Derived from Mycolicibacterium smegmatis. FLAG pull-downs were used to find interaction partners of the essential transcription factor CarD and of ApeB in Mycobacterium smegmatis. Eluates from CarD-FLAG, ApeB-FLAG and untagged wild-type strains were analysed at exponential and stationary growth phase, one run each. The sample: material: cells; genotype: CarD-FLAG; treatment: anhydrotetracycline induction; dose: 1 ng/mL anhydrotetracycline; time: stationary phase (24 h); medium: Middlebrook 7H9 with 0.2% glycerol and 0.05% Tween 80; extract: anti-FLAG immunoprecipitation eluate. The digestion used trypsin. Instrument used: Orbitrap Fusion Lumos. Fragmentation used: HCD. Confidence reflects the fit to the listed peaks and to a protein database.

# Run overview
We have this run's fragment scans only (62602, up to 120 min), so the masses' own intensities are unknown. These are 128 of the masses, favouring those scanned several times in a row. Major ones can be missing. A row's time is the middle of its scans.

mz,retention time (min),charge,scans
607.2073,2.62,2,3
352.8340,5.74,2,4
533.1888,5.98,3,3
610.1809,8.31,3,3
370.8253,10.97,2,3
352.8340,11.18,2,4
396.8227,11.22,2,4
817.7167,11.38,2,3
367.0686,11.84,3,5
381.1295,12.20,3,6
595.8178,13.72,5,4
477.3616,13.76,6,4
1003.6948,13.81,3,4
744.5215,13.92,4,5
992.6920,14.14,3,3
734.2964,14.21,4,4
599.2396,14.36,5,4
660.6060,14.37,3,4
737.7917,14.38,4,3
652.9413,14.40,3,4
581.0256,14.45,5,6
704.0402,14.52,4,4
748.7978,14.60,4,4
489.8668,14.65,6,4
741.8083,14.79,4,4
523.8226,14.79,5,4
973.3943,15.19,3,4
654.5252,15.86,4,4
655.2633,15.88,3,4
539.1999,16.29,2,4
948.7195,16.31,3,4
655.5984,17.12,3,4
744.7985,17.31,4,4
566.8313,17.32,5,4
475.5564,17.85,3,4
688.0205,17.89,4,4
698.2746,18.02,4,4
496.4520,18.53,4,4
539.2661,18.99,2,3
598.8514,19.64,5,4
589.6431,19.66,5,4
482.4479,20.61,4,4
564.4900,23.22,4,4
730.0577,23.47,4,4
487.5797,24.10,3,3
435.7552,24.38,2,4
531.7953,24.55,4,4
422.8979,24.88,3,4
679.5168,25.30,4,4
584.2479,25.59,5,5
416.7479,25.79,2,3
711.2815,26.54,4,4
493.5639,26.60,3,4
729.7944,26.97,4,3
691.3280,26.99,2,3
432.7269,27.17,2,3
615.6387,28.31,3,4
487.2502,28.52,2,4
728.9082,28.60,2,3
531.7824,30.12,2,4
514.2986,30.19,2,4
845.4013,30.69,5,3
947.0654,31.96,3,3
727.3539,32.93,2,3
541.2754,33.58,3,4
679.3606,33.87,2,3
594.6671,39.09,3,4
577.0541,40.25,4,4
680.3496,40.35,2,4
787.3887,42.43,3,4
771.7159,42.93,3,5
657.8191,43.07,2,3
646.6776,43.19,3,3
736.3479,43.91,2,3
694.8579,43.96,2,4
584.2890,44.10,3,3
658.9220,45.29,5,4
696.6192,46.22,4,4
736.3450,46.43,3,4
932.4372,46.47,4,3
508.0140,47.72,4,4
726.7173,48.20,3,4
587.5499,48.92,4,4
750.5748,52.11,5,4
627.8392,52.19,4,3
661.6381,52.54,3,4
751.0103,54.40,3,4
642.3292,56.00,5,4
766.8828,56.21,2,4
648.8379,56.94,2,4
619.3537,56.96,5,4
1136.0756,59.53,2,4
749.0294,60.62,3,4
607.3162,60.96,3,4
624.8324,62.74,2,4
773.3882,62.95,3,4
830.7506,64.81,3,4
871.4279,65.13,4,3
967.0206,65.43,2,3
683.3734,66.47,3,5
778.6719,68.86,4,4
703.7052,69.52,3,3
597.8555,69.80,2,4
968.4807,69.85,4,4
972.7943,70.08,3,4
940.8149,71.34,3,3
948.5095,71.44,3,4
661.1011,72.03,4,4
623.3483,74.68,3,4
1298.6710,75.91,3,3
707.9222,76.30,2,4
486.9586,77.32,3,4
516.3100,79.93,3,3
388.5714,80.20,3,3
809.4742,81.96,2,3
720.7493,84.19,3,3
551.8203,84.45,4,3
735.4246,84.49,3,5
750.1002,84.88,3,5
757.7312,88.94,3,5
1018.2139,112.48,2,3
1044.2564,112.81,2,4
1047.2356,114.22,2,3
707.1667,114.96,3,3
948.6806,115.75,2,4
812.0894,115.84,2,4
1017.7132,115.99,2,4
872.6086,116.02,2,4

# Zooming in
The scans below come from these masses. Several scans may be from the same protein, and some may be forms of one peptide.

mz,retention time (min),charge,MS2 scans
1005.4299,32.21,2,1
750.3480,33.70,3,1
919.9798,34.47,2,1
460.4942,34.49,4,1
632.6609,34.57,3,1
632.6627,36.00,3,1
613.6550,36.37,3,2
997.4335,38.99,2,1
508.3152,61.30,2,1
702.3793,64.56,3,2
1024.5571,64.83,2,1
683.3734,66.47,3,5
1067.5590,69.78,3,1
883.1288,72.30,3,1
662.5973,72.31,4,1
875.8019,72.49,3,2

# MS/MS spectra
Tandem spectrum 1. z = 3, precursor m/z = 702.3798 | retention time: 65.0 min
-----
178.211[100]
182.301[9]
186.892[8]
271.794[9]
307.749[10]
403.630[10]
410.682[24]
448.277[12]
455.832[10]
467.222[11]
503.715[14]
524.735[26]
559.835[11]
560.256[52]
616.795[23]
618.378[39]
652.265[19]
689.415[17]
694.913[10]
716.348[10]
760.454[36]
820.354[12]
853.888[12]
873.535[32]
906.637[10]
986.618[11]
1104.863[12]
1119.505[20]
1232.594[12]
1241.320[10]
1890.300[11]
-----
ID: GH[Carbamidomethyl]DLGDPAIDALLAAGITTVK (45%) / [Carbamidomethyl]-GHDLGDPAIDALLAAGITTVK (15%)
The doubt is over which residue is modified.
Explained peaks, taking the likeliest candidate:
560.256	b11++
618.378	y6
760.454	y8
873.535	y9
524.735	b10++
410.682	b8++
616.795	b12++
1119.505	b11
652.265	b6
689.415	y7
820.354	b8
448.277	y4
1232.594	b12
986.618	y10
467.222	b9++

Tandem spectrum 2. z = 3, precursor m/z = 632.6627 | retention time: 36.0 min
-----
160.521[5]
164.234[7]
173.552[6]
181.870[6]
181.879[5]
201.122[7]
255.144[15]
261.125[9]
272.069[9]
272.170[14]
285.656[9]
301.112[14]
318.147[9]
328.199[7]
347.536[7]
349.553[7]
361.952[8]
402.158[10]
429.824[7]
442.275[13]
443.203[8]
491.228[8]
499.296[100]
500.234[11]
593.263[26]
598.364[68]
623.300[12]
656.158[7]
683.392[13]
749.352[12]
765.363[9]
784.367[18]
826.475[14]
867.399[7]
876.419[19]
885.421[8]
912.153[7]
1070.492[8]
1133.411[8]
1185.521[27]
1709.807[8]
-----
ID: TFH[Carbamidomethyl]QGGVTGGADIVGGLPR (40%) / [Carbamidomethyl]-TFHQGGVTGGADIVGGLPR (30%)
The doubt is over which residue is modified.
Explained peaks, taking the likeliest candidate:
499.296	y5
598.364	y6
1185.521	b12
593.263	b12++
784.367	b7
255.144	y2-NH3
272.170	y2
826.475	y8
301.112	internal GGAD
442.275	y4
500.234	b10++
443.203	b3
1070.492	b11
491.228	b10-H2O++
885.421	b8
867.399	b8-H2O
201.122	internal VT

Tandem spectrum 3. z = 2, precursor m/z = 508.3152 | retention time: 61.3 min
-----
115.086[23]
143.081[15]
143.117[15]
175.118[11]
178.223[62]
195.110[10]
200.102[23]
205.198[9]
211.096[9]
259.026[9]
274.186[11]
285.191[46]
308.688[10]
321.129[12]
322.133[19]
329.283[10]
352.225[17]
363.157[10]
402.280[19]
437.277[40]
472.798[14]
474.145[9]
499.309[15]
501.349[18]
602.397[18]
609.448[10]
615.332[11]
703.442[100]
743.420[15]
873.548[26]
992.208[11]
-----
ID: AAGITTVKVR (99%)
Explained peaks:
703.442	y6
437.277	y8++
873.548	y8
200.102	b3
115.086	a2
402.280	y3
602.397	y5
501.349	y4
352.225	y6++
143.081	b2
499.309	p-H2O++
472.798	y9++
175.118	y1
274.186	y2

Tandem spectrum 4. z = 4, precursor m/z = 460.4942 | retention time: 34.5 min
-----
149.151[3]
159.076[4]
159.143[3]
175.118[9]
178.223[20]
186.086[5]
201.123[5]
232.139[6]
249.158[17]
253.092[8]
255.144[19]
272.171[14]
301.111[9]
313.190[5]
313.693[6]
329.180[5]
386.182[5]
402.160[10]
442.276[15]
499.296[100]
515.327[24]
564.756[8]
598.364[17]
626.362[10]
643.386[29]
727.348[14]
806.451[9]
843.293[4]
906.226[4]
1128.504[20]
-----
ID: TFHQGGVTGGADIVGGLPR (90%)
Explained peaks:
499.296	y5
1128.504	b12
255.144	y2-NH3
598.364	y6
442.276	y4
727.348	b7
272.171	y2
175.118	y1
301.111	internal GGAD
564.756	b12++
201.123	internal VT
386.182	b3
186.086	internal QG
159.076	internal TG

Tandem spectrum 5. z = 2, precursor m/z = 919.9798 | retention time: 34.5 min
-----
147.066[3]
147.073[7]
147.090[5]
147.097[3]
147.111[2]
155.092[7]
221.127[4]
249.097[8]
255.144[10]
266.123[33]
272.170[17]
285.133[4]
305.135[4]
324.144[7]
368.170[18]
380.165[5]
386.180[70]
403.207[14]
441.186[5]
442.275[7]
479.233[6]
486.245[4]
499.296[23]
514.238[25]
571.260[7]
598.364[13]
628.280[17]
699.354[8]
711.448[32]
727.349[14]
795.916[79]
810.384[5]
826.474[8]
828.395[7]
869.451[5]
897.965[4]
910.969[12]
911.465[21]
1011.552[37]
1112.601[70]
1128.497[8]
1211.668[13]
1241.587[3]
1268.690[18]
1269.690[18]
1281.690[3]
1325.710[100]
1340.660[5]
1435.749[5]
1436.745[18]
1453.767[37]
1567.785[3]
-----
The same neutral mass as scan 4, at another charge and at about the same time. The peaks in common include scan 4's b3, b7, b12, y2, y4, y5 and y6.
ID: TFHQGGVTGGADIVGGLPR (99%)
Explained peaks:
1325.710	y15
795.916	y17++
386.180	b3
1112.601	y12
1011.552	y11
1453.767	y16
266.123	internal HQ
711.448	y7
514.238	b4
499.296	y5
911.465	p-NH3++
1269.690	y14 M+1
1436.745	y16-NH3
368.170	b3-H2O
1268.690	y14
628.280	b6
272.170	y2
727.349	b7
1211.668	y13
598.364	y6
910.969	p-H2O++
255.144	y2-NH3
699.354	a7
1128.497	b12
826.474	y8
828.395	b8
571.260	b5
442.275	y4
810.384	b8-H2O
1435.749	y16-H2O
380.165	internal HQGG
869.451	y18++
1340.660	b14
221.127	a2
285.133	internal FH
486.245	a4
1567.785	b17
1241.587	b13

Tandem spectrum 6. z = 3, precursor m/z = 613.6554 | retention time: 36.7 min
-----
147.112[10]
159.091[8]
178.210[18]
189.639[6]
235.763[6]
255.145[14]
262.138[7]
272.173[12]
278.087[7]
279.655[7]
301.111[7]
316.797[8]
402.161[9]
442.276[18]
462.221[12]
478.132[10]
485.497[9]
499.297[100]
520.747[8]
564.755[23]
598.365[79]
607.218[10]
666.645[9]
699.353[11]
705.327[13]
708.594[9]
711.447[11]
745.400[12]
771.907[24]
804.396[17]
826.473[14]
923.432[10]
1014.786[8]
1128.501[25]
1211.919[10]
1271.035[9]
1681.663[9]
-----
The same neutral mass as scan 5, at another charge, but 2 min later. The peaks in common include scan 5's b12, y2, y4, y5, y6, y7 and y8.
ID: TFHQGGVTGGADIVGGLPR (90%)
Explained peaks:
499.297	y5
598.365	y6
1128.501	b12
564.755	b12++
442.276	y4
255.145	y2-NH3
826.473	y8
272.173	y2
711.447	y7
301.111	internal GGAD

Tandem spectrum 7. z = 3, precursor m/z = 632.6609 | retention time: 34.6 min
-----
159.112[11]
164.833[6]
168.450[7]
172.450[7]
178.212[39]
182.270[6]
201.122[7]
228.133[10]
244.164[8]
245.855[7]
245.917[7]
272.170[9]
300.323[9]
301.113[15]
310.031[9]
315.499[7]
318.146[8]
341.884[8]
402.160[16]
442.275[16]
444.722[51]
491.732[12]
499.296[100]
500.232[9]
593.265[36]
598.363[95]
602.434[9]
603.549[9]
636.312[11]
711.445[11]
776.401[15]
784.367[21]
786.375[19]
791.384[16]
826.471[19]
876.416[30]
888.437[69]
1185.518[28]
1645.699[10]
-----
ID: TFH[Carbamidomethyl]QGGVTGGADIVGGLPR (20%) / [Carbamidomethyl]-TFHQGGVTGGADIVGGLPR (10%)
The doubt is over which residue is modified.
Explained peaks, taking the likeliest candidate:
499.296	y5
598.363	y6
593.265	b12++
1185.518	b12
784.367	b7
826.471	y8
442.275	y4
301.113	internal GGAD
711.445	y7
228.133	internal GGL
500.232	b10++
272.170	y2
201.122	internal VT

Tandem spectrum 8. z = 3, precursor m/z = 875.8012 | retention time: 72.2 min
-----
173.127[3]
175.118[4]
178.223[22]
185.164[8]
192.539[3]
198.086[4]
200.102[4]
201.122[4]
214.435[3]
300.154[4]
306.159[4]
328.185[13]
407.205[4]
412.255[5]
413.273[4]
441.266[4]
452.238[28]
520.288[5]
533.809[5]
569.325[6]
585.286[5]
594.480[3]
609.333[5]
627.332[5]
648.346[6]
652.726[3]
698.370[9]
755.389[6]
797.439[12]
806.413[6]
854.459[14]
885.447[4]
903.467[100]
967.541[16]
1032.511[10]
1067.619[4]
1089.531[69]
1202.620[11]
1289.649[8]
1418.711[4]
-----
ID: LVDIGEAVGIVAAQSIGEPGTQLTMR (99%)
Explained peaks:
903.467	y8
1089.531	y10
452.238	y8++
967.541	b10
854.459	b9
328.185	b3
797.439	b8
1202.620	y11
1032.511	y9
698.370	b7
185.164	a2
1289.649	y12
648.346	y5
806.413	y7
520.288	y4
627.332	b6
300.154	internal IGE
201.122	internal SI
306.159	y2
200.102	internal AQ
441.266	b4
407.205	y3
413.273	a4
175.118	y1
173.127	internal SI-CO

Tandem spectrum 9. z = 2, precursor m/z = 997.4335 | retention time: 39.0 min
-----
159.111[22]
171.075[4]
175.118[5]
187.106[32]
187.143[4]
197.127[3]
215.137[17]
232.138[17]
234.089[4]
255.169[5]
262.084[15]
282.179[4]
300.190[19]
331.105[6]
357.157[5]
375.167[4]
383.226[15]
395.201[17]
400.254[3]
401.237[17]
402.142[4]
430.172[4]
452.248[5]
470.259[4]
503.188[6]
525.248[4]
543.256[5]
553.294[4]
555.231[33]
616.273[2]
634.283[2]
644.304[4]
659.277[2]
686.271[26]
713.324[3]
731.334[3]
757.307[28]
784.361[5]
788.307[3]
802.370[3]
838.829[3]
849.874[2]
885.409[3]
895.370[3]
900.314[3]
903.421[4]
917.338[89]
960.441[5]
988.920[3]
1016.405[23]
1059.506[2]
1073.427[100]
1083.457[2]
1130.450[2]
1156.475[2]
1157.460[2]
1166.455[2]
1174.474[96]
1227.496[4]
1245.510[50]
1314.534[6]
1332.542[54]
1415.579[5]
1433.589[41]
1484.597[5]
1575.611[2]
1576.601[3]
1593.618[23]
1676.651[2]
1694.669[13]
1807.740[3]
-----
ID: SVLTC[Carbamidomethyl]TSATGVC[Carbamidomethyl]AMC[Carbamidomethyl]YGR (99%)
Explained peaks:
1073.427	y9
1174.474	y10
917.338	y7
1332.542	y12
1245.510	y11
1433.589	y13
555.231	y4
187.106	b2
757.307	y6
686.271	y5
1593.618	y14
1016.405	y8
159.111	a2
300.190	b3
215.137	internal LT
395.201	y3
401.237	b4
232.138	y2
383.226	b4-H2O
262.084	internal TC[Carbamidomethyl]
1694.669	y15
1314.534	y12-H2O
357.157	internal LTC[Carbamidomethyl]-H2O
543.256	b5-H2O
1415.579	y13-H2O
175.118	y1
960.441	b10-H2O
187.143	internal LT-CO
234.089	internal TC[Carbamidomethyl]-CO
1227.496	y11-H2O
903.421	b9-H2O
282.179	b3-H2O
375.167	internal LTC[Carbamidomethyl]
644.304	b6-H2O
197.127	internal LT-H2O
731.334	b7-H2O
988.920	p-NH3++
802.370	b8-H2O
838.829	y15-H2O++
900.314	y7-NH3
788.307	y14-H2O++
895.370	y16-H2O++
1807.740	y16
1576.601	y14-NH3
1059.506	b11-H2O
1575.611	y14-H2O
1676.651	y15-H2O

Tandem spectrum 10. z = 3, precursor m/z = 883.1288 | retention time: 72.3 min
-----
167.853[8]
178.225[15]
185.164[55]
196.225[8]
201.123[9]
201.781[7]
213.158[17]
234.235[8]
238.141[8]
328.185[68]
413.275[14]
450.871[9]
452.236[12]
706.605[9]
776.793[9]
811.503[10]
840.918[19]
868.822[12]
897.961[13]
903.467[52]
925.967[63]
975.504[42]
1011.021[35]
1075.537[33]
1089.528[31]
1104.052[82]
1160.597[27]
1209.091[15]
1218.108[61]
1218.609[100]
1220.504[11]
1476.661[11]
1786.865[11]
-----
ID: LVDIGEAVGIVAAQSIGEPGTQLTMR, carrying a sodium ion in place of a proton (+21.982 Da) at an undetermined site (40%)
Explained peaks:
1218.609	y24++ M+1
1104.052	y22++
328.185	b3
925.967	y18++
1218.108	y24++
185.164	a2
903.467	y8
975.504	y19++
1011.021	y20++
1075.537	y21++
1160.597	y23++
840.918	y16++
213.158	b2
1209.091	y24-H2O++
452.236	y8++
201.123	internal SI

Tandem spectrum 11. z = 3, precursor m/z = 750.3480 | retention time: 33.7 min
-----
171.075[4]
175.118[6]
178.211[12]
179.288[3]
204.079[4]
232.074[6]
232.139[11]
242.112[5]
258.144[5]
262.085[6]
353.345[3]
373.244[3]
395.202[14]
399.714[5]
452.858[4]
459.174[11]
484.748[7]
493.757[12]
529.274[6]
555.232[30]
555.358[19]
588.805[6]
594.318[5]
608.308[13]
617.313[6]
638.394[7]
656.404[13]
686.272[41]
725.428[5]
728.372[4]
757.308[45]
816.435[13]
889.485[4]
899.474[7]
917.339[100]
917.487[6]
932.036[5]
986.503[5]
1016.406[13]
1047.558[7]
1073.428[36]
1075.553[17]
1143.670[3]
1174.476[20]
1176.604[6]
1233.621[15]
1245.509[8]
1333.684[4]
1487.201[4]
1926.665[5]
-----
Compared with scan 9, this peptide measures about 255.17 Da heavier. Shared peaks include scan 9's y4, y5, y6, y7, y8, y9, y10 and y11. Shifted by that mass: scan 9's b3 to 555.358 (b5 here), b4 to 656.404 (b6 here).
ID: VRSVLTC[Carbamidomethyl]TSATGVC[Carbamidomethyl]AMC[Carbamidomethyl]YGR (98%)
Explained peaks:
917.339	y7
757.308	y6
686.272	y5
1073.428	y9
555.232	y4
1174.476	y10
555.358	b5
1075.553	b10
1233.621	b12
395.202	y3
816.435	b7
1016.406	y8
656.404	b6
608.308	b12-H2O++
493.757	b9-H2O++
232.139	y2
459.174	y7++
1245.509	y11
1047.558	a10
899.474	b8-H2O
638.394	b6-H2O
917.487	b8
617.313	b12++
588.805	b11++
1176.604	b11
175.118	y1
529.274	b10-H2O++
262.085	internal TC[Carbamidomethyl]
232.074	internal C[Carbamidomethyl]A
258.144	internal TGV
986.503	b9-H2O
399.714	b7-H2O++
204.079	internal C[Carbamidomethyl]A-CO
889.485	a8

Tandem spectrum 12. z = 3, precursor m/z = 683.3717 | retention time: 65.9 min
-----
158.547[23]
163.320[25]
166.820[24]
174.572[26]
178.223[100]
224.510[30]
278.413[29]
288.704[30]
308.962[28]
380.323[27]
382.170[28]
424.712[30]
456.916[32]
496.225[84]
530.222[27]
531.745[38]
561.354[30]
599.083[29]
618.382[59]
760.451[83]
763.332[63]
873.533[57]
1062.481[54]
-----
ID: GHDLGDPAIDALLAAGITTVK (90%)
Explained peaks:
496.225	b10++
760.451	y8
763.332	b8
618.382	y6
873.533	y9
1062.481	b11
531.745	b11++
561.354	y5
382.170	b8++

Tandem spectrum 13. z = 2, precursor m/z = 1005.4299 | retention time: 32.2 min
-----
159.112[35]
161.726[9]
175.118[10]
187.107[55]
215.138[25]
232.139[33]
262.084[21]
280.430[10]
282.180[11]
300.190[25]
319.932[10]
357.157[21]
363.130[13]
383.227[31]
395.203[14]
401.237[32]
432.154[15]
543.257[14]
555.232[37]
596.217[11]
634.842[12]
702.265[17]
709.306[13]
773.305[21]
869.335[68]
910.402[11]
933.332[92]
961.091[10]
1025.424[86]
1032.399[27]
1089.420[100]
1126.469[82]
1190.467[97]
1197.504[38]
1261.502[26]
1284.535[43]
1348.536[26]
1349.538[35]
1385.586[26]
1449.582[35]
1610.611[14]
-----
Relative to scan 9, this peptide measures about 15.99 Da heavier. Recurring here: scan 9's b2, b3, b4, y1, y2, y3 and y4. Shifted by that mass: scan 9's y5 to 702.265, y6 to 773.305, y7 to 933.332, y8 to 1032.399, y9 to 1089.420.
ID: SVLTC[Carbamidomethyl]TSATGVC[Carbamidomethyl]AM[Oxidation]C[Carbamidomethyl]YGR (99%)
Explained peaks:
1089.420	y9
1190.467	y10
933.332	y7
1025.424	y9-CH4SO
1126.469	y10-CH4SO
869.335	y7-CH4SO
187.107	b2
1284.535	y12-CH4SO
1197.504	y11-CH4SO
555.232	y4
1349.538	y12 M+1
1449.582	y13
159.112	a2
232.139	y2
401.237	b4
383.227	b4-H2O
1032.399	y8
1385.586	y13-CH4SO
1261.502	y11
1348.536	y12
215.138	internal LT
300.190	b3
773.305	y6
262.084	internal TC[Carbamidomethyl]
702.265	y5
543.257	b5-H2O
395.203	y3
709.306	y6-CH4SO
363.130	internal TC[Carbamidomethyl]T
282.180	b3-H2O
175.118	y1

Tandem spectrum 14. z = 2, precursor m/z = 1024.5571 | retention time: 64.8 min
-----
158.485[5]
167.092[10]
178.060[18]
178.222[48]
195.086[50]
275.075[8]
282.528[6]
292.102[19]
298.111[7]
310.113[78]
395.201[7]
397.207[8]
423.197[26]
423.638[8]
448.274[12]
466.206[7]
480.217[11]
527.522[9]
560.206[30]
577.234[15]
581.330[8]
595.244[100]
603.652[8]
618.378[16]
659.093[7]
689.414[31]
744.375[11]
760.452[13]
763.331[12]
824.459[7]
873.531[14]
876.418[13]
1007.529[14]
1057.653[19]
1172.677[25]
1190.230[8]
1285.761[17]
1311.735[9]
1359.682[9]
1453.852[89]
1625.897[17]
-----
Same neutral mass as scan 12, in a different charge state. Shared peaks include that scan's b8, y6, y8 and y9.
ID: GHDLGDPAIDALLAAGITTVK (99%)
Explained peaks:
595.244	b6
1453.852	y15
310.113	b3
195.086	b2
689.414	y7
423.197	b4
1172.677	y12
1057.653	y11
292.102	b3-H2O
1625.897	y17
1285.761	y13
618.378	y6
577.234	b6-H2O
873.531	y9
876.418	b9
760.452	y8
763.331	b8
448.274	y4
744.375	b16++
480.217	b5
167.092	a2
1359.682	b14
397.207	internal DPAI
395.201	a4

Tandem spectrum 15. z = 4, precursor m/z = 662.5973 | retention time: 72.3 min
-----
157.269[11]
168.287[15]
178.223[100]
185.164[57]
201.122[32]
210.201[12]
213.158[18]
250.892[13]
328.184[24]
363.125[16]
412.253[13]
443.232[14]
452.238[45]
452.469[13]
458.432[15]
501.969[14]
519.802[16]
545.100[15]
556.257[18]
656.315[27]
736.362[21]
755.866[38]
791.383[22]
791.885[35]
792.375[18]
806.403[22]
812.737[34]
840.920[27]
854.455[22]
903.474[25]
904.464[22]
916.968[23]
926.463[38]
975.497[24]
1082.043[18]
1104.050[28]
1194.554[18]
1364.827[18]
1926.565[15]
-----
ID: LVDIGEAVGIVAAQSIGEPGTQLTMR with a sodium ion in place of a proton (+21.982 Da); the site is not settled (40%)
Explained peaks:
185.164	a2
452.238	y8++
755.866	y14++
791.885	y15++ M+1
201.122	internal SI
1104.050	y22++
656.315	y12++
840.920	y16++
903.474	y8
328.184	b3
975.497	y19++
916.968	y18-H2O++
791.383	y15++
806.403	y7
854.455	b9
213.158	b2
556.257	y10++
363.125	internal GE[Cation:Na]PG
443.232	y8-H2O++

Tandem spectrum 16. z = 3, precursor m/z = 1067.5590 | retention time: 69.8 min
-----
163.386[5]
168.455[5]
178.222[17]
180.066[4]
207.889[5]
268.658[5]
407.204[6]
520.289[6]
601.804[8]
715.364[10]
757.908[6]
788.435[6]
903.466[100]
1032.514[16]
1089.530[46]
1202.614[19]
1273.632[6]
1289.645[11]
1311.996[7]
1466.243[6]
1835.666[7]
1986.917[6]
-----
Compared with scan 8, this peptide measures about 575.27 Da heavier. Recurring here: scan 8's y3, y4, y9, y10 and y12. Moved by the same mass: scan 8's b3 to 903.466 (b9 here), b6 to 1202.614 (b12 here), b7 to 1273.632 (b13 here).
ID: SMATGKLVDIGEAVGIVAAQSIGEPGTQLTMR (90%)
Explained peaks:
903.466	b9
1089.530	y10
1202.614	b12
1032.514	y9
1289.645	y12
715.364	b15++
601.804	b12++
788.435	b8
520.289	y4
1273.632	b13
407.204	y3

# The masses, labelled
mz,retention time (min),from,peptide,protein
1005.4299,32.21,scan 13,SVLTC[Carbamidomethyl]TSATGVC[Carbamidomethyl]AM[Oxidation]C[Carbamidomethyl]YGR,rpoC
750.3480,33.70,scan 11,VRSVLTC[Carbamidomethyl]TSATGVC[Carbamidomethyl]AMC[Carbamidomethyl]YGR,rpoC
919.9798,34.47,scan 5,TFHQGGVTGGADIVGGLPR,rpoC
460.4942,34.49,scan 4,TFHQGGVTGGADIVGGLPR,rpoC
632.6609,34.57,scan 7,TFH[Carbamidomethyl]QGGVTGGADIVGGLPR (only a guess),"rpoC, if the peptide is right"
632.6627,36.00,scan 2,TFH[Carbamidomethyl]QGGVTGGADIVGGLPR (only a guess),"rpoC, if the peptide is right"
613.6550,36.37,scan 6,TFHQGGVTGGADIVGGLPR,rpoC
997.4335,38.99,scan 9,SVLTC[Carbamidomethyl]TSATGVC[Carbamidomethyl]AMC[Carbamidomethyl]YGR,rpoC
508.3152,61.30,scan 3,AAGITTVKVR,rpoC
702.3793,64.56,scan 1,GH[Carbamidomethyl]DLGDPAIDALLAAGITTVK (only a guess),"rpoC, if the peptide is right"
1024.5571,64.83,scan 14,GHDLGDPAIDALLAAGITTVK,rpoC
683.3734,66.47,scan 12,GHDLGDPAIDALLAAGITTVK,rpoC
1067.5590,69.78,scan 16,SMATGKLVDIGEAVGIVAAQSIGEPGTQLTMR,rpoC
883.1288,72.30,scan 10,"LVDIGEAVGIVAAQSIGEPGTQLTMR and a sodium ion in place of a proton (+21.982 Da), position not fixed by the fragments (only a guess)","rpoC, if the peptide is right"
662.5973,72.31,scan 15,LVDIGEAVGIVAAQSIGEPGTQLTMR with a sodium ion in place of a proton (+21.982 Da) (unlocalised) (only a guess),"rpoC, if the peptide is right"
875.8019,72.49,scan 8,LVDIGEAVGIVAAQSIGEPGTQLTMR,rpoC

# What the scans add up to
- Scans 3, 4, 5, 6, 8, 9, 11, 12, 13, 14 and 16: 7 peptides of DNA-directed RNA polymerase subunit beta' (rpoC, A0QS66). These scans cover residues 940-1031 of its 1317 residues. Scans 1, 2, 7, 10 and 15 may belong here too.